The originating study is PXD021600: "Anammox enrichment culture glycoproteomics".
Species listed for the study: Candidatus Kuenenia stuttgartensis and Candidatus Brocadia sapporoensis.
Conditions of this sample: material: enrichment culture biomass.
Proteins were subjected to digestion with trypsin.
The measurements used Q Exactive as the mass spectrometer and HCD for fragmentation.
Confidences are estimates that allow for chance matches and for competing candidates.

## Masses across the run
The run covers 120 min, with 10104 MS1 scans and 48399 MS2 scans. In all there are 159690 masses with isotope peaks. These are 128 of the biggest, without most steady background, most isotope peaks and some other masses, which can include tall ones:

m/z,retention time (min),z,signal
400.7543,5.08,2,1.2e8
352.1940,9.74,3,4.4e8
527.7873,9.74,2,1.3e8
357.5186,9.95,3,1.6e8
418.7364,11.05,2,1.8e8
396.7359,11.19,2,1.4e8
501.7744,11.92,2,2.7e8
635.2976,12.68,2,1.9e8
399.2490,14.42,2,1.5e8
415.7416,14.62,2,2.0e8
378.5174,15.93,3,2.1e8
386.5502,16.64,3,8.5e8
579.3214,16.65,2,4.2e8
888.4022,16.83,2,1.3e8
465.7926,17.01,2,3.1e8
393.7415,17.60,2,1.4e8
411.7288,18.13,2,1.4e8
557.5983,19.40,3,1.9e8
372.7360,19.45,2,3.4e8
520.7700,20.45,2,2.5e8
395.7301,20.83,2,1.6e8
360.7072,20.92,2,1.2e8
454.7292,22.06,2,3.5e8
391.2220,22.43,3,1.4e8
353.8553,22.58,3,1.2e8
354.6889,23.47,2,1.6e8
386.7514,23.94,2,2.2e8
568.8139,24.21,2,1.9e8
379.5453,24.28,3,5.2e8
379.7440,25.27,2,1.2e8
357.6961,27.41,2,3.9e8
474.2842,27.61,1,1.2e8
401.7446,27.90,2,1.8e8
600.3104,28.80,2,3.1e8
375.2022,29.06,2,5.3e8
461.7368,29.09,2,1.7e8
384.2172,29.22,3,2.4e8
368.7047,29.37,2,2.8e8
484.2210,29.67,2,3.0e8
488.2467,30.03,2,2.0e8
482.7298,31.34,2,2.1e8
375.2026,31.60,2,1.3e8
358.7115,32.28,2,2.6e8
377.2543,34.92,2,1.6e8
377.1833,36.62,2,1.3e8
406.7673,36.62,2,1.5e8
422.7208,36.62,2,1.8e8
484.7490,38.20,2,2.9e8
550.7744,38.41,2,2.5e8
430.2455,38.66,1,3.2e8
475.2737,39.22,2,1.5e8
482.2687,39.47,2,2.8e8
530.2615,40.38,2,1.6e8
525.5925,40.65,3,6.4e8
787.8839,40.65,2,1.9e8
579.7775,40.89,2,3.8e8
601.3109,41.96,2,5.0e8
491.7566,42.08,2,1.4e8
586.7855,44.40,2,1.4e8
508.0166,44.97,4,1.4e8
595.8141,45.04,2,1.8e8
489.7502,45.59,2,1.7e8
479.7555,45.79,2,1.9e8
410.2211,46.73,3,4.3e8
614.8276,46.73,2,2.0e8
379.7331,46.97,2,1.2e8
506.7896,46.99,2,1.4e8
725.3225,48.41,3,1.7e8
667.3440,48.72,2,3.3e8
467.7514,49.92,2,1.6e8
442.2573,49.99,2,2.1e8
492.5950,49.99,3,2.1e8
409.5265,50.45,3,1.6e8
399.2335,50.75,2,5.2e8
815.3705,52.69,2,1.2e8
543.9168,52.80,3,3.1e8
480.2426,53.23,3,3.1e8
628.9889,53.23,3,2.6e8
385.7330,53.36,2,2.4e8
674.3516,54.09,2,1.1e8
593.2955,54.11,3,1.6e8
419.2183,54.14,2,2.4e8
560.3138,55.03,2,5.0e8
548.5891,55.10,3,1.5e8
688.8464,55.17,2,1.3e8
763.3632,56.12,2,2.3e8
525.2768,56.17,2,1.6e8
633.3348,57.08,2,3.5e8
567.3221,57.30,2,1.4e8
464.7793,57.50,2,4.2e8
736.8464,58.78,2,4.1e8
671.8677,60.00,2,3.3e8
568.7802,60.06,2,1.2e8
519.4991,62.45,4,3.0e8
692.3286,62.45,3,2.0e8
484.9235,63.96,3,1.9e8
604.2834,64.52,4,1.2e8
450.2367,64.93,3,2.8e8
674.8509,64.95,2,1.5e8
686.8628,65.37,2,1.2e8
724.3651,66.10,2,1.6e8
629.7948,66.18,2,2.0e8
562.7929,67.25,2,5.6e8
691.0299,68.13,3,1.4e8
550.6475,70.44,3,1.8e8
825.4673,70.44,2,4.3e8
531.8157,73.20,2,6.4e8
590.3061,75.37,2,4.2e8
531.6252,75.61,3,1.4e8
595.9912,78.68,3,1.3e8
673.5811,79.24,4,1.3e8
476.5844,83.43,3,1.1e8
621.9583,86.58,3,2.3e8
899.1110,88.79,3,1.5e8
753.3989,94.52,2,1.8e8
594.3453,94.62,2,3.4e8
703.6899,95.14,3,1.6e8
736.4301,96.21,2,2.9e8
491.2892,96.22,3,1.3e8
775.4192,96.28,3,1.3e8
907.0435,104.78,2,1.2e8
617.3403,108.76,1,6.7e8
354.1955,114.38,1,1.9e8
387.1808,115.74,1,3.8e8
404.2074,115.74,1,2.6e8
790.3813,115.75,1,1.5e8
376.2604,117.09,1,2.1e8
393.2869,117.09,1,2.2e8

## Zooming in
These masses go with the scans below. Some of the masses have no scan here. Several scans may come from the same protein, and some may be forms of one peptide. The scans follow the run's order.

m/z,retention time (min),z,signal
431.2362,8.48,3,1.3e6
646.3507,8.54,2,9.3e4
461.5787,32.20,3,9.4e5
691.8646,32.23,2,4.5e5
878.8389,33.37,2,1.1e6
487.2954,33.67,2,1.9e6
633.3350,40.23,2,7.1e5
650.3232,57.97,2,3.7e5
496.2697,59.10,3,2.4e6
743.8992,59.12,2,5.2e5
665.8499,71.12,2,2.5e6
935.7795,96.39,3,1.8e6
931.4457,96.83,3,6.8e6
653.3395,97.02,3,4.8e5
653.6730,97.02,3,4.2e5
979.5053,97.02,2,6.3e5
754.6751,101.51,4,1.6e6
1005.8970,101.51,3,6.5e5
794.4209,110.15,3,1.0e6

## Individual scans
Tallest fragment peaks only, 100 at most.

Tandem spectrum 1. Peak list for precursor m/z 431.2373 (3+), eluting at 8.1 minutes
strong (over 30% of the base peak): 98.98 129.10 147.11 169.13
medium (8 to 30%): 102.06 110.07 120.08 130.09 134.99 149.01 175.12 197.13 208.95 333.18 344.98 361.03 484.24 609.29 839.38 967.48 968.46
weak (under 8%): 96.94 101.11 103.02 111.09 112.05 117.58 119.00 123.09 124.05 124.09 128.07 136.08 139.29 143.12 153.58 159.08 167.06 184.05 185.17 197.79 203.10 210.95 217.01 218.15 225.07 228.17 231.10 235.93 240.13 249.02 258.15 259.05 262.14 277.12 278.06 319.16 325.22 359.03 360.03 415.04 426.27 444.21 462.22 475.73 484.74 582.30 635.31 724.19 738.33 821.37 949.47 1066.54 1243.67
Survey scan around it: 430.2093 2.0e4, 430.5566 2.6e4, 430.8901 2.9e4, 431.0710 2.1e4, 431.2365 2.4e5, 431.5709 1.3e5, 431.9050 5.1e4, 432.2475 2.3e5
Labelled peaks:
147.11  y1+ +K
333.18  y3+ +GE
462.22  y4+ +E
609.29  y5+ +F
738.33  y6+ +E
839.38  y7+ +T
967.48  y8+ +K
484.24  y8++
1066.54  y9+ +V
582.30  y10++ +P
325.22  b3+ +KPV
129.10  y1-H2O+
130.09  y1-NH3+
258.15  y2-H2O+
444.21  y4-H2O+
821.37  y7-H2O+
949.47  y8-H2O+
475.73  y8-NH3++
101.11  a1+
426.27  int(PVKT)
102.06  imm(E)
120.08  imm(F)
What it could be: {"KPVKTEFEGEK": 0.99}

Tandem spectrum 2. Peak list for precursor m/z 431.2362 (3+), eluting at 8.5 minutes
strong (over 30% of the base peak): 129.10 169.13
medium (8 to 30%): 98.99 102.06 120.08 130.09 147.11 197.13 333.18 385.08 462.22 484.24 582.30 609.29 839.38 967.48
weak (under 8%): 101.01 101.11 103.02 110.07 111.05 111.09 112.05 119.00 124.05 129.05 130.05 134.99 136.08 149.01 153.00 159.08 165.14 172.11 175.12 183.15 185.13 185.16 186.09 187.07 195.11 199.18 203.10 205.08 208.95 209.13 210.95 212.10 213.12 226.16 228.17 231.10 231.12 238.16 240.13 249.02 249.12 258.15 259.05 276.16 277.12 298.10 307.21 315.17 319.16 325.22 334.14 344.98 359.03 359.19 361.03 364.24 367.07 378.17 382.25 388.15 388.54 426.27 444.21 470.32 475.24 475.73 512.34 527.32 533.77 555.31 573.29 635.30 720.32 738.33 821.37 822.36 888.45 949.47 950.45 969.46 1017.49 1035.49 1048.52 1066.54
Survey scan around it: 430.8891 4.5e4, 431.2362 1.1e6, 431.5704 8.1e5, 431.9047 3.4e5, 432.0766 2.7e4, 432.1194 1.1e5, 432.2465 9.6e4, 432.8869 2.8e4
Same precursor as scan 1 and at about the same time. The peaks in common include that scan's y4+, y5+, y6+, y7+, y8+, y8++, y9+ and y10++.
Labelled peaks:
147.11  y1+ +K
276.16  y2+ +E
333.18  y3+ +G
462.22  y4+ +E
609.29  y5+ +F
738.33  y6+ +E
839.38  y7+ +T
967.48  y8+ +K
484.24  y8++
1066.54  y9+ +V
533.77  y9++
582.30  y10++ +P
388.54  y10+++
226.16  b2+ +KP
325.22  b3+ +V
573.29  b10++
129.10  y1-H2O+
130.09  y1-NH3+
258.15  y2-H2O+
315.17  y3-H2O+
444.21  y4-H2O+
720.32  y6-H2O+
821.37  y7-H2O+
822.36  y7-NH3+
949.47  y8-H2O+
950.45  y8-NH3+
475.24  y8-H2O++
475.73  y8-NH3++
1048.52  y9-H2O+
209.13  b2-NH3+
307.21  b3-H2O+
101.11  a1+
159.08  int(EG-CO)
169.13  int(PV-CO)
187.07  int(EG)
197.13  int(PV)
203.10  int(TE-CO)
228.17  int(VK)
231.10  int(TE)
249.12  int(EF-CO)
277.12  int(EF)
334.14  int(FEG)
359.19  int(KTE)
378.17  int(TEF)
426.27  int(PVKT)
102.06  imm(E)
120.08  imm(F)
What it could be: {"KPVKTEFEGEK": 0.99}

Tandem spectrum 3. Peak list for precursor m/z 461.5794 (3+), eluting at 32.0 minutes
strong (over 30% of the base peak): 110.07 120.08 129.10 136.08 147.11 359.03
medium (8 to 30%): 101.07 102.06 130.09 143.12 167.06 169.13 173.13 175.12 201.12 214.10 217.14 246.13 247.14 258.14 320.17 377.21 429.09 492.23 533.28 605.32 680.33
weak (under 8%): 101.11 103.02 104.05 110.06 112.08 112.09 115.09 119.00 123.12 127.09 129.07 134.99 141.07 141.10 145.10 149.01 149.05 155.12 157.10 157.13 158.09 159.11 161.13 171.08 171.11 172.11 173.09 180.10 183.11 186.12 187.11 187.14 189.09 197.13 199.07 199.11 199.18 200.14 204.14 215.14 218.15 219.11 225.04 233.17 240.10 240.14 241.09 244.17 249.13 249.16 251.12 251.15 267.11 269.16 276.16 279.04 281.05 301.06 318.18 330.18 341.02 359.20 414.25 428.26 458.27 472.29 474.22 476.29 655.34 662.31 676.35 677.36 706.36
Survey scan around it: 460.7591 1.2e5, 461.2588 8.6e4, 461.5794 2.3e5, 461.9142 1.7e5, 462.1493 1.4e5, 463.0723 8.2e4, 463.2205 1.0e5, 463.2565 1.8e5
Labelled peaks:
147.11  y1+ +K
276.16  y2+ +E
377.21  y3+ +T
492.23  y4+ +D
605.32  y5+ +I
706.36  y6+ +T
476.29  b4+
677.36  b6+ +SN
129.10  y1-H2O+
130.09  y1-NH3+
258.14  y2-H2O+
180.10  y3-H2O++
474.22  y4-H2O+
359.20  b3-H2O+
458.27  b4-H2O+
330.18  b6-H2O++
101.11  a1+
102.06  imm(E)
120.08  imm(F)
What it could be: {"KFTVSNTIDTEK": 0.99}

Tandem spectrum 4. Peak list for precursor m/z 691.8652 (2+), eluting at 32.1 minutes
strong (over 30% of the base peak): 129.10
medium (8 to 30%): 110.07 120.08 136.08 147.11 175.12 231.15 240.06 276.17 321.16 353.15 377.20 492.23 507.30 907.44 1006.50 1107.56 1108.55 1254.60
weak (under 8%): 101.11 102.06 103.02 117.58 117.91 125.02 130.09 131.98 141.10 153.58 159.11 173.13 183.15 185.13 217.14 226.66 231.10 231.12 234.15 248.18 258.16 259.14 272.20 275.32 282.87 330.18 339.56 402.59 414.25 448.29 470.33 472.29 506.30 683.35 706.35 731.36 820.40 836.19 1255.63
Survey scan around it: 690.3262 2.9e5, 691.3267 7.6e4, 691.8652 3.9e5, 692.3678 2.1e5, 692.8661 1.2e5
Same neutral mass as scan 3, in a different charge state and at about the same time. Shared peaks include that scan's y1+, y3+, y4+ and y6+.
Labelled peaks:
147.11  y1+ +K
377.20  y3+ +TE
492.23  y4+ +D
706.35  y6+ +TI
820.40  y7+ +N
907.44  y8+ +S
1254.60  y11+ +FTV
276.17  b2+ +KF
1006.50  b9+
1107.56  b10+ +T
129.10  y1-H2O+
130.09  y1-NH3+
258.16  b2-H2O+
259.14  b2-NH3+
330.18  b6-H2O++
101.11  a1+
248.18  a2+
683.35  p-NH3++
102.06  imm(E)
120.08  imm(F)
What it could be: {"KFTVSNTIDTEK": 0.99}

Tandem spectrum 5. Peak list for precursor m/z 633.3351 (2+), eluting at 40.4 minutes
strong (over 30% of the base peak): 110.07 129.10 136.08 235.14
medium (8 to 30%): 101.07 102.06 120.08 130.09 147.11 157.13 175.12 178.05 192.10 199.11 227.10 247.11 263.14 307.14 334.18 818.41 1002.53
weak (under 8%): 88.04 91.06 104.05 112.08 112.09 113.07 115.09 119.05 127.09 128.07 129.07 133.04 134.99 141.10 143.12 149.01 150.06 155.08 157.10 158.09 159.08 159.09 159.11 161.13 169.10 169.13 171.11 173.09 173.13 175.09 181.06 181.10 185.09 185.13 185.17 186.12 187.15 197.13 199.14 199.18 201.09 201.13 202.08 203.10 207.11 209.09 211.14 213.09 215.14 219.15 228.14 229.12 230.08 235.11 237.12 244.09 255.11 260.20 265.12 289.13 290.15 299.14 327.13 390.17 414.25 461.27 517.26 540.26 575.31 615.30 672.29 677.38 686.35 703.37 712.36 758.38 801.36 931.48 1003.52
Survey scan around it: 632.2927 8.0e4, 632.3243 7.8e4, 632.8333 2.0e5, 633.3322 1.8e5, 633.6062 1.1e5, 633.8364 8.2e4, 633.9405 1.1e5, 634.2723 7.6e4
Labelled peaks:
147.11  y1+ +K
260.20  y2+ +L
461.27  y4+ +SN
575.31  y5+ +N
703.37  y6+ +Q
818.41  y7+ +D
931.48  y8+ +L
1002.53  y9+ +A
263.14  b2+ +VY
334.18  b3+ +A
129.10  y1-H2O+
130.09  y1-NH3+
686.35  y6-NH3+
801.36  y7-NH3+
235.14  a2+
88.04  imm(D)
101.07  imm(Q)
136.08  imm(Y)
What it could be: {"VYALDQNSNLK selected as M+1": 0.99}

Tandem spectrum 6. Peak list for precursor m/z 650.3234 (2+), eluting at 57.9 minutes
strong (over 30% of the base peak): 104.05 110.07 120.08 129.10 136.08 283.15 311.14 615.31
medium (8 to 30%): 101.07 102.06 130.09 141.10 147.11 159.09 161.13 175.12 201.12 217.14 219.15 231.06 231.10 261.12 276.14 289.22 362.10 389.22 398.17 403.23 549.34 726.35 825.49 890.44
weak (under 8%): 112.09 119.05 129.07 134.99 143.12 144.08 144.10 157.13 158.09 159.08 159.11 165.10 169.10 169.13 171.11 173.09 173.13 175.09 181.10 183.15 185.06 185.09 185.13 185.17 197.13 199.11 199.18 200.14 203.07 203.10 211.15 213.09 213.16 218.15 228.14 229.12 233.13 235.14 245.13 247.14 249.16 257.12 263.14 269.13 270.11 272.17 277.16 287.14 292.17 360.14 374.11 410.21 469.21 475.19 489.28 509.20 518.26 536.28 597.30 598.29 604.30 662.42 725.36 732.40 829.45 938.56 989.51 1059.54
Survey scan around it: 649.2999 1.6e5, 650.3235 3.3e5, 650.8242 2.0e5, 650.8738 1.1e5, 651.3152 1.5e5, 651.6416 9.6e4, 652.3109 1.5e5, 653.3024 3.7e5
Labelled peaks:
147.11  y1+ +K
218.15  y2+ +A
403.23  y4+ +GQ
518.26  y5+ +D
615.31  y6+ +P
890.44  y8+ +FQ
989.51  y9+ +V
311.14  b2+ +FY
410.21  b3+ +V
129.10  y1-H2O+
130.09  y1-NH3+
200.14  y2-H2O+
201.12  y2-NH3+
597.30  y6-H2O+
598.29  y6-NH3+
725.36  y7-H2O+
726.35  y7-NH3+
283.15  a2+
185.09  int(PD-CO)
213.09  int(PD)
219.15  int(VF-CO)
235.14  int(YV-CO)
247.14  int(VF)
257.12  int(GQA)
263.14  int(YV)
270.11  int(PDG)
276.14  int(FQ)
398.17  int(QPDG)
469.21  int(PDGQA)
101.07  imm(Q)
120.08  imm(F)
136.08  imm(Y)
What it could be: {"FYVFQPDGQAK": 0.99}

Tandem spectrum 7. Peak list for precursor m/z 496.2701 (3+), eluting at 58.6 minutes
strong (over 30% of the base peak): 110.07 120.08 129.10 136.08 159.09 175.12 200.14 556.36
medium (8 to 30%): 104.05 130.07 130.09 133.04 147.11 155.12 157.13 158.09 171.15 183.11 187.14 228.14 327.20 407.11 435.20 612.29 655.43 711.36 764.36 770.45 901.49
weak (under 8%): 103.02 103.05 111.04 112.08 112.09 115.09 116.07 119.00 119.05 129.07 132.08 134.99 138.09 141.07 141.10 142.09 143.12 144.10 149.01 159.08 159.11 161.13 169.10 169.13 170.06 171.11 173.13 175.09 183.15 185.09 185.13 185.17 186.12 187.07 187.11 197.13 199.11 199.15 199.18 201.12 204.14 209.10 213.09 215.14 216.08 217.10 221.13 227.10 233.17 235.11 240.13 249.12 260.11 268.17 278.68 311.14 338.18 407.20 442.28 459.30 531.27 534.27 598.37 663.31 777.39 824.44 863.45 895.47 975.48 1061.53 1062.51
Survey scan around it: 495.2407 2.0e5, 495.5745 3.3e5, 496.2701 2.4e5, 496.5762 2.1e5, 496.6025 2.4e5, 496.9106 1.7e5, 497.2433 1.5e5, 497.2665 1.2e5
Labelled peaks:
175.12  y1+ +R
459.30  y4+ +GVK
556.36  y5+ +P
278.68  y5++
655.43  y6+ +V
770.45  y7+ +D
901.49  y8+ +M
1061.53  y9+ +C(cam)
531.27  y9++
228.14  b2+ +NL
327.20  b3+ +V
158.09  y1-NH3+
442.28  y4-NH3+
200.14  a2+
407.11  int(C(cam)MD)
104.05  imm(M)
112.09  imm(R-NH3)
133.04  imm(C(cam))
What it could be: {"NLVVC(cam)MDVPGVKR": 0.99}

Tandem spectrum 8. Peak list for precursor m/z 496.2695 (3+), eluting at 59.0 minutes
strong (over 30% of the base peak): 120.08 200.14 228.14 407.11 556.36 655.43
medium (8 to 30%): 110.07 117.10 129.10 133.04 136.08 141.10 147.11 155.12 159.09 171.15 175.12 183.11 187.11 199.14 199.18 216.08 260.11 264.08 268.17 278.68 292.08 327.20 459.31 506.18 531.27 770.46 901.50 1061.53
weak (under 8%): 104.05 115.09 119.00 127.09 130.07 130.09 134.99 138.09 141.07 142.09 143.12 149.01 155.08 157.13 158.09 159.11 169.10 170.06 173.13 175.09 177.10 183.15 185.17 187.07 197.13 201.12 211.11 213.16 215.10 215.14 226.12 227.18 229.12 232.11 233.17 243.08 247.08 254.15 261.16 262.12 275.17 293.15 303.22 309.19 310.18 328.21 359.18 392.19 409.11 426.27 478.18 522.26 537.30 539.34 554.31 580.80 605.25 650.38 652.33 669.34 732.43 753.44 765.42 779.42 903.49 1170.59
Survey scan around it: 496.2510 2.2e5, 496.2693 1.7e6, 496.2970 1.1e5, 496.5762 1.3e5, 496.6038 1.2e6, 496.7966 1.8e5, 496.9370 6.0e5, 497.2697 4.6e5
Same precursor as scan 7 and at about the same time. The peaks in common include that scan's y4+, y5+, y5++, y6+, y7+, y8+, y9+ and y9++.
Labelled peaks:
175.12  y1+ +R
303.22  y2+ +K
459.31  y4+ +GV
556.36  y5+ +P
278.68  y5++
655.43  y6+ +V
328.21  y6++
770.46  y7+ +D
901.50  y8+ +M
1061.53  y9+ +C(cam)
531.27  y9++
580.80  y10++ +V
228.14  b2+ +NL
327.20  b3+ +V
426.27  b4+ +V
158.09  y1-NH3+
539.34  y5-NH3+
753.44  y7-NH3+
211.11  b2-NH3+
309.19  b3-H2O+
310.18  b3-NH3+
200.14  a2+
127.09  int(PG-CO)
155.08  int(PG)
171.15  int(VV-CO)
185.17  int(LV-CO)
187.11  int(DV-CO)
197.13  int(VP)
199.14  int(VV)
213.16  int(LV)
215.10  int(DV)
232.11  int(VC(cam)-CO)
247.08  int(MD)
254.15  int(VPG)
260.11  int(VC(cam))
264.08  int(C(cam)M-CO)
292.08  int(C(cam)M)
359.18  int(VVC(cam))
407.11  int(C(cam)MD)
506.18  int(VC(cam)MD)
104.05  imm(M)
133.04  imm(C(cam))
What it could be: {"NLVVC(cam)MDVPGVKR": 0.99}

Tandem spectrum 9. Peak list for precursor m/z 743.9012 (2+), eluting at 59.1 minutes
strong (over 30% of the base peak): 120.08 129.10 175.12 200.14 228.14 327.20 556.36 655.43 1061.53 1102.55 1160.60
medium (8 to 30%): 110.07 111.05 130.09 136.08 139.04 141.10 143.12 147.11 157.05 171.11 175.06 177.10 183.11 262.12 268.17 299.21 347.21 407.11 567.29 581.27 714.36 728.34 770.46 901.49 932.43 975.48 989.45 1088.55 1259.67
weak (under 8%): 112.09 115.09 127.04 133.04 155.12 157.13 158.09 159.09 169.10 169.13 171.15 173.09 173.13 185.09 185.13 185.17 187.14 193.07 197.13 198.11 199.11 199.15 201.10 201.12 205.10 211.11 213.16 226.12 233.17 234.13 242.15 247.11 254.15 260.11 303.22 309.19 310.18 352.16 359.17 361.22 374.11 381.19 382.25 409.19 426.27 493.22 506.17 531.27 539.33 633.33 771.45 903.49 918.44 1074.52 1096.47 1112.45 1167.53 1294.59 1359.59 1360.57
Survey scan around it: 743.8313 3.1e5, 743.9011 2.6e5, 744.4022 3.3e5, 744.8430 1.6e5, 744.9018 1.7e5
Same neutral mass as scan 7, in a different charge state and at about the same time. Recurring here: scan 7's b3+, y1+, y5+, y6+, y7+, y8+, y9+ and y9++.
Labelled peaks:
175.12  y1+ +R
303.22  y2+ +K
556.36  y5+ +PGV
655.43  y6+ +V
770.46  y7+ +D
901.49  y8+ +M
1061.53  y9+ +C(cam)
531.27  y9++
1160.60  y10+ +V
1259.67  y11+ +V
228.14  b2+ +NL
327.20  b3+ +V
426.27  b4+ +V
158.09  y1-NH3+
539.33  y5-NH3+
211.11  b2-NH3+
309.19  b3-H2O+
310.18  b3-NH3+
200.14  a2+
299.21  a3+
169.13  int(VP-CO)
171.15  int(VV-CO)
185.17  int(LV-CO)
197.13  int(VP)
199.15  int(VV)
213.16  int(LV)
254.15  int(VPG)
260.11  int(VC(cam))
359.17  int(VVC(cam))
382.25  int(PGVK)
407.11  int(C(cam)MD)
112.09  imm(R-NH3)
133.04  imm(C(cam))
What it could be: {"NLVVC(cam)MDVPGVKR": 0.99}

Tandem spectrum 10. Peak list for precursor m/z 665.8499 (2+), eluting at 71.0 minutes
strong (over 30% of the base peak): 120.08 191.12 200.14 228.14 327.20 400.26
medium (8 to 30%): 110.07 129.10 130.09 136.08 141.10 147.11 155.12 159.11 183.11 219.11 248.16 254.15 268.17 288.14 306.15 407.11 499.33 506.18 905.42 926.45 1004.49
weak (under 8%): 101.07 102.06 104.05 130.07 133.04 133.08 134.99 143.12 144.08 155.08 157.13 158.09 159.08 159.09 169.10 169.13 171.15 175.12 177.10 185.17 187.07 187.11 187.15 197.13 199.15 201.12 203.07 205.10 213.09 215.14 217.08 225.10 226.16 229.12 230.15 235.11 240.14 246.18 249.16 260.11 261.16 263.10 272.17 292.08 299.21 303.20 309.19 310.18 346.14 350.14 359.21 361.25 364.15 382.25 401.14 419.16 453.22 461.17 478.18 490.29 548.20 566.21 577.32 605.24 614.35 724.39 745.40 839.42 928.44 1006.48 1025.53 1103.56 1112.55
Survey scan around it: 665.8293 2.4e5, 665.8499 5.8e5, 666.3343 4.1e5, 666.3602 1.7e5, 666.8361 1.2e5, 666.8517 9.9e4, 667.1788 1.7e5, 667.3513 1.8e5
Compared with scan 8, the neutral mass is about 156.10 Da lighter. Recurring here: scan 8's b2+ and b3+. Moved by the same mass: scan 8's y2+ to 147.11 (y1+ here), y4+ to 303.20 (y3+ here), y5+ to 400.26 (y4+ here), y6+ to 499.33 (y5+ here), y7+ to 614.35 (y6+ here).
Labelled peaks:
147.11  y1+ +K
246.18  y2+ +V
303.20  y3+ +G
400.26  y4+ +P
499.33  y5+ +V
614.35  y6+ +D
745.40  y7+ +M
905.42  y8+ +C(cam)
453.22  y8++
1004.49  y9+ +V
1103.56  y10+ +V
228.14  b2+ +NL
327.20  b3+ +V
129.10  y1-H2O+
130.09  y1-NH3+
382.25  y4-H2O+
309.19  b3-H2O+
310.18  b3-NH3+
200.14  a2+
299.21  a3+
254.15  int(VPG)
346.14  int(MDV)
407.11  int(C(cam)MD)
506.18  int(VC(cam)MD)
104.05  imm(M)
133.04  imm(C(cam))
What it could be: {"NLVVC(cam)MDVPGVK": 0.99}
Probable second peptide in the scan: FASVSDFSEITK, charge 2, m/z 665.83; its peaks: b2+ 219.11, y2+ 248.16, b3+ 306.15, y3+ 361.25, y4+ 490.29, y5+ 577.32, y6+ 724.39, y7+ 839.42, y8+ 926.45, y10+ 1112.55

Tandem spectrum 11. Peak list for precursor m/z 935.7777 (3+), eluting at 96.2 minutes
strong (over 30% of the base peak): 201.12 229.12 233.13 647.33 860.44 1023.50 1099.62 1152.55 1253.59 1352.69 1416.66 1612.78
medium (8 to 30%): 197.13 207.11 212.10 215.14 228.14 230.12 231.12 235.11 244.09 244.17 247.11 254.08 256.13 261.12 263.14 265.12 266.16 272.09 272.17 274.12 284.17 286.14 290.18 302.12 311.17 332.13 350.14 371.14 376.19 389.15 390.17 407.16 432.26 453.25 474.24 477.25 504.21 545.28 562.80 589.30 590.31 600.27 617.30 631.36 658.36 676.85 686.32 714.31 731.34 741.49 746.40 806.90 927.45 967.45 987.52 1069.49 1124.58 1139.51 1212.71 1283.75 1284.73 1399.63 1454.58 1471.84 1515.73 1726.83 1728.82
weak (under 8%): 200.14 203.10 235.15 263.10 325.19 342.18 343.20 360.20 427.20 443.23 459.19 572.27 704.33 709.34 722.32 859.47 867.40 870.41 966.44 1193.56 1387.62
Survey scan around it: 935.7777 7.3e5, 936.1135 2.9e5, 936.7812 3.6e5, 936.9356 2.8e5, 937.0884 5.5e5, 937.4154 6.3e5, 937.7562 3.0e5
Labelled peaks:
290.18  y2+ +TR(me)
453.25  y3+ +Y
590.31  y4+ +H
647.33  y5+ +G
746.40  y6+ +V
860.44  y7+ +N
1023.50  y8+ +Y
1152.55  y9+ +E
1253.59  y10+ +T
1416.66  y11+ +Y
1515.73  y12+ +V
1612.78  y13+ +P
806.90  y13++
1726.83  y14+ +N
229.12  b2+ +ID
376.19  b3+ +F
1193.56  b10+
272.17  y2-H2O+
1399.63  y11-NH3+
201.12  a2+
311.17  int(NPV)
325.19  int(LNP)
332.13  int(DFS-H2O)
342.18  int(NLN)
350.14  int(DFS)
360.20  int(PVY)
389.15  int(YEN-H2O)
390.17  int(PYE)
407.16  int(YEN)
504.21  int(PYEN)
617.30  int(PYENL)
731.34  int(PYENLN)
What it could be: {"IDFSPYENLNPVYTEYNVGHYTR(me)": 0.85, "something else": 0.15}

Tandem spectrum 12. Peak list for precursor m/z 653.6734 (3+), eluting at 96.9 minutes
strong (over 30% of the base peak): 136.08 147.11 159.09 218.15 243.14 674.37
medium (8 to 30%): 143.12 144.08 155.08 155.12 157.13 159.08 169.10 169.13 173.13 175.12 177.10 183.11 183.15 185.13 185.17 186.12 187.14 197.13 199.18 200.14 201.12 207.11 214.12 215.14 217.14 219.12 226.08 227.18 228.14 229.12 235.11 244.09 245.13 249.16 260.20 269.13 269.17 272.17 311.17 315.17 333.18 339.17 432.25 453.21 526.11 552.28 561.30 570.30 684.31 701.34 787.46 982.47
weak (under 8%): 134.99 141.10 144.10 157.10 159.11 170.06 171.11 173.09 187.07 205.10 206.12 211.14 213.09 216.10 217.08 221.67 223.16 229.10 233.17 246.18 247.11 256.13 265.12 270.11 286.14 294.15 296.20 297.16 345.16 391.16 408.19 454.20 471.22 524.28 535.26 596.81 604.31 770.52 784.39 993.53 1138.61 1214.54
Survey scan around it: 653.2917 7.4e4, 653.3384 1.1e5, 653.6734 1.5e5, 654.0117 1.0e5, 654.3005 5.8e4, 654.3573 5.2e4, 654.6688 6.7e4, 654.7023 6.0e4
Labelled peaks:
147.11  y1+ +K
218.15  y2+ +A
333.18  y3+ +D
432.25  y4+ +V
561.30  y5+ +E
674.37  y6+ +L
787.46  y7+ +I
244.09  b2+ +EN
471.22  b4+ +IN
570.30  b5+ +V
701.34  b6+ +M
200.14  y2-H2O+
201.12  y2-NH3+
315.17  y3-H2O+
226.08  b2-H2O+
339.17  b3-H2O+
453.21  b4-H2O+
454.20  b4-NH3+
552.28  b5-H2O+
684.31  b6-NH3+
216.10  a2+
286.14  int(VDA)
345.16  int(NVM)
What it could be: {"ENINVMLENNILEVDAK selected as M+1": 0.98}

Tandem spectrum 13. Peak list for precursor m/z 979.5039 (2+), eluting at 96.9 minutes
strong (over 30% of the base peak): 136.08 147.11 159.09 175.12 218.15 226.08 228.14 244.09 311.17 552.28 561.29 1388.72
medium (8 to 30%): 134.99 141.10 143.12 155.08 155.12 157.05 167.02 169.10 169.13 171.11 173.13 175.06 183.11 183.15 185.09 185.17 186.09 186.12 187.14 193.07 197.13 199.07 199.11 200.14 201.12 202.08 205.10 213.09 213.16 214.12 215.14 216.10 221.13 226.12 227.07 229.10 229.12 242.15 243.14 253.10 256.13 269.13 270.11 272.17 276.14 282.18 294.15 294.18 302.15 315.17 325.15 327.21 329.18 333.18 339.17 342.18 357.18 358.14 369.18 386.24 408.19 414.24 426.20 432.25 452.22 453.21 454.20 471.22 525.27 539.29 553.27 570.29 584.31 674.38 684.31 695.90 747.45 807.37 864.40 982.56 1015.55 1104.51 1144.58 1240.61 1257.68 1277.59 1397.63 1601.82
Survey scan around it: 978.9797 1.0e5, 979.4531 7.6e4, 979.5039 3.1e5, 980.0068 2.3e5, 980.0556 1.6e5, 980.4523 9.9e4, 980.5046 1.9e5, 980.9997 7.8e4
Labelled peaks:
147.11  y1+ +K
218.15  y2+ +A
333.18  y3+ +D
432.25  y4+ +V
561.29  y5+ +E
674.38  y6+ +L
1015.55  y9+ +NNI
1144.58  y10+ +E
1257.68  y11+ +L
1388.72  y12+ +M
1601.82  y14+ +NV
244.09  b2+ +EN
357.18  b3+ +I
471.22  b4+ +N
570.29  b5+ +V
200.14  y2-H2O+
201.12  y2-NH3+
315.17  y3-H2O+
414.24  y4-H2O+
226.08  b2-H2O+
227.07  b2-NH3+
339.17  b3-H2O+
453.21  b4-H2O+
454.20  b4-NH3+
552.28  b5-H2O+
684.31  b6-NH3+
216.10  a2+
329.18  a3+
327.21  int(INV)
342.18  int(NIN)
358.14  int(ENN)
What it could be: {"ENINVMLENNILEVDAK": 0.99}

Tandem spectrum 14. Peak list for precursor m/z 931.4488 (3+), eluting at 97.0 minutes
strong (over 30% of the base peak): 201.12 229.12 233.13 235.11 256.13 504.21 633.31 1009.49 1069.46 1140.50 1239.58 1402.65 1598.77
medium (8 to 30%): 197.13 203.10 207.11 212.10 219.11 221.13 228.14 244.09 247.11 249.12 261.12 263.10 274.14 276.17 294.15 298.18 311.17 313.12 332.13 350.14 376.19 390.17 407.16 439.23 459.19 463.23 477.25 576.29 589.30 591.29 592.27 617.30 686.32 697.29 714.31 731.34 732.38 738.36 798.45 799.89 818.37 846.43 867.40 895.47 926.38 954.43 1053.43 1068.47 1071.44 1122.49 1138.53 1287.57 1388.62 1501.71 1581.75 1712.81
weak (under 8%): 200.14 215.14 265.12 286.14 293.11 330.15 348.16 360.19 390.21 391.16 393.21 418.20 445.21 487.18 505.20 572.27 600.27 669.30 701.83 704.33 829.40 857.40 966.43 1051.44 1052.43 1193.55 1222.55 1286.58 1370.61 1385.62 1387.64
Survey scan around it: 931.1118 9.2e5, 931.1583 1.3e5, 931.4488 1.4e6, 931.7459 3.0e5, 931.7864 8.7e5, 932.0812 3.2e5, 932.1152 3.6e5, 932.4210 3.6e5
Labelled peaks:
276.17  y2+ +TR
439.23  y3+ +Y
576.29  y4+ +H
633.31  y5+ +G
732.38  y6+ +V
846.43  y7+ +N
1009.49  y8+ +Y
1138.53  y9+ +E
1239.58  y10+ +T
1402.65  y11+ +Y
701.83  y11++
1501.71  y12+ +V
1598.77  y13+ +P
799.89  y13++
1712.81  y14+ +N
229.12  b2+ +ID
376.19  b3+ +F
463.23  b4+ +S
966.43  b8+
1193.55  b10+ +LN
829.40  y7-NH3+
1222.55  y10-NH3+
1385.62  y11-NH3+
1581.75  y13-NH3+
445.21  b4-H2O+
201.12  a2+
197.13  int(PV)
200.14  int(NL-CO)
207.11  int(FS-CO)
212.10  int(NP)
228.14  int(NL)
233.13  int(PY-CO)
235.11  int(FS)
244.09  int(EN)
247.11  int(YT-H2O)
261.12  int(PY)
263.10  int(DF)
265.12  int(YT)
293.11  int(YE)
311.17  int(NPV)
330.15  int(SPY-H2O)
332.13  int(DFS-H2O)
348.16  int(SPY)
350.14  int(DFS)
360.19  int(PVY)
390.17  int(PYE)
407.16  int(YEN)
504.21  int(PYEN)
617.30  int(PYENL)
731.34  int(PYENLN)
What it could be: {"IDFSPYENLNPVYTEYNVGHYTR selected as M+1": 0.99}

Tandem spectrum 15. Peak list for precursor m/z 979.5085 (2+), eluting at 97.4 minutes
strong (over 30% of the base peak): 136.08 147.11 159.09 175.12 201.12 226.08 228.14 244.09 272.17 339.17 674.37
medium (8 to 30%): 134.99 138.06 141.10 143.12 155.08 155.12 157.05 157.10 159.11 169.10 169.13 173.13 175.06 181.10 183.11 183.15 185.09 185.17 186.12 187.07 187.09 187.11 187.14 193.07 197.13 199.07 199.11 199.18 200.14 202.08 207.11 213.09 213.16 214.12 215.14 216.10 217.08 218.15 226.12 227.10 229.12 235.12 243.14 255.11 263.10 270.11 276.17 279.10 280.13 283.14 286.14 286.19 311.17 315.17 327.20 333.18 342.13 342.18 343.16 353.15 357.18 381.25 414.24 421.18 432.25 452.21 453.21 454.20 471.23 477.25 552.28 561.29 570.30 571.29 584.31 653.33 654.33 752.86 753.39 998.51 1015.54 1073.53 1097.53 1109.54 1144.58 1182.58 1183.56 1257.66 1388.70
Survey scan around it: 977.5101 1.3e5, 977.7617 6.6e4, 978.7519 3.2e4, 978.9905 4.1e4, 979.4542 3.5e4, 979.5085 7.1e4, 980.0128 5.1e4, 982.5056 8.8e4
The same precursor as scan 13. Shared peaks include scan 13's y3+, y4+, y5+, y6+, y9+, y10+, y11+ and y12+.
Labelled peaks:
147.11  y1+ +K
218.15  y2+ +A
333.18  y3+ +D
432.25  y4+ +V
561.29  y5+ +E
674.37  y6+ +L
1015.54  y9+ +NNI
1144.58  y10+ +E
1257.66  y11+ +L
1388.70  y12+ +M
244.09  b2+ +EN
357.18  b3+ +I
570.30  b5+ +NV
200.14  y2-H2O+
201.12  y2-NH3+
315.17  y3-H2O+
414.24  y4-H2O+
998.51  y9-NH3+
226.08  b2-H2O+
339.17  b3-H2O+
453.21  b4-H2O+
454.20  b4-NH3+
552.28  b5-H2O+
216.10  a2+
286.14  int(VDA)
327.20  int(INV)
342.18  int(NIN)
What it could be: {"ENINVMLENNILEVDAK": 0.90}

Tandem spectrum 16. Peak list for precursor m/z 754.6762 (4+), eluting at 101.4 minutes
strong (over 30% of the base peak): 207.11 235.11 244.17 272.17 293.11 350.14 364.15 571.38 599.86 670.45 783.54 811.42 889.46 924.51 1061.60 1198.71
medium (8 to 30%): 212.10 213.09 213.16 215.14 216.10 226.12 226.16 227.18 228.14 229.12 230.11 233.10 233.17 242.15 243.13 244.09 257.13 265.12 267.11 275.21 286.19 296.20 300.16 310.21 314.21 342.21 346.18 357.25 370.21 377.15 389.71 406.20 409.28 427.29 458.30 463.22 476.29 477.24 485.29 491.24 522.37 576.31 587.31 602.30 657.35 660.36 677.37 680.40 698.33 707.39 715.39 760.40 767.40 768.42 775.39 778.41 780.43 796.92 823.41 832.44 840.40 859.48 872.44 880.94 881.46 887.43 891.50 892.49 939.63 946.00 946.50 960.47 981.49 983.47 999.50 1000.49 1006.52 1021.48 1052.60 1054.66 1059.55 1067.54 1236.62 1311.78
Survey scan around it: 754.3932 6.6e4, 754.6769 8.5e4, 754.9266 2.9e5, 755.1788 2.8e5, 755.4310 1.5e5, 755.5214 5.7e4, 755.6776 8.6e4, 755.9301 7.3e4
Labelled peaks:
244.17  y2+ +PK
357.25  y3+ +L
458.30  y4+ +T
571.38  y5+ +L
670.45  y6+ +V
783.54  y7+ +L
939.63  y9+ +GV
1054.66  y10+ +D
780.43  y22+++
476.29  b4+
677.37  b6+ +SN
778.41  b7+ +T
389.71  b7++
891.50  b8+ +I
1006.52  b9+ +D
1236.62  b11+ +TE
796.92  b14++ +KID
832.44  b15++ +A
889.46  b16++ +N
946.00  b17++ +L
1067.54  b20++ +ADG
226.16  y2-H2O+
760.40  b7-H2O+
880.94  b16-NH3++
244.09  int(ADG)
296.20  int(VLT-H2O)
300.16  int(IDA)
314.21  int(VLT)
370.21  int(ANLA)
427.29  int(LVLT)
946.50  b17++ M+1
What it could be: {"KFTVSNTIDTEKIDANLADGVLVLTLPK": 0.99}

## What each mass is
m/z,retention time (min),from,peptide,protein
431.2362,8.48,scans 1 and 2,KPVKTEFEGEK,Hsp1
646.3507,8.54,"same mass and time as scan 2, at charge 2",KPVKTEFEGEK,Hsp1
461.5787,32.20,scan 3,KFTVSNTIDTEK,Hsp1
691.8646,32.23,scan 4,KFTVSNTIDTEK,Hsp1
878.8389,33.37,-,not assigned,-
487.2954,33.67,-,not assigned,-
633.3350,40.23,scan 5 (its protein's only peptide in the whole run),VYALDQNSNLK selected as M+1,Pyrrolo-quinoline quinone repeat domain-containing protein (Q1Q1C6) (rests on one peptide)
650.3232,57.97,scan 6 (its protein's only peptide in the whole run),FYVFQPDGQAK,Pyrrolo-quinoline quinone repeat domain-containing protein (Q1Q1C6) (rests on one peptide)
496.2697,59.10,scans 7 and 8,NLVVC(cam)MDVPGVKR,Hsp1
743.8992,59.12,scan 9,NLVVC(cam)MDVPGVKR,Hsp1
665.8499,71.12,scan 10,NLVVC(cam)MDVPGVK,Hsp1
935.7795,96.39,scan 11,IDFSPYENLNPVYTEYNVGHYTR(me),Hsp1
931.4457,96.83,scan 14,IDFSPYENLNPVYTEYNVGHYTR selected as M+1,Hsp1
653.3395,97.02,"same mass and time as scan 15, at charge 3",ENINVMLENNILEVDAK,Hsp1
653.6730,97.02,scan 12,ENINVMLENNILEVDAK selected as M+1,Hsp1
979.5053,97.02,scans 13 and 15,ENINVMLENNILEVDAK,Hsp1
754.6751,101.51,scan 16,KFTVSNTIDTEKIDANLADGVLVLTLPK,Hsp1
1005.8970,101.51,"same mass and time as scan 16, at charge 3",KFTVSNTIDTEKIDANLADGVLVLTLPK,Hsp1
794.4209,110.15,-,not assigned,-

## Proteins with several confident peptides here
- Scans 1, 2, 3, 4, 7, 8, 9, 10, 11, 12, 13, 14, 15 and 16: 7 peptides of Putative first small heat shock protein (Hsp1, Q1Q6Q2, Kuenenia stuttgartiensis). These scans cover residues 15-25 and 44-124 of its 136 residues.
- Scans 5 and 6: 2 peptides of Pyrrolo-quinoline quinone repeat domain-containing protein (yxaL_1, Q1Q1C6, Kuenenia stuttgartiensis). These scans cover residues 267-277 and 347-357 of its 397 residues.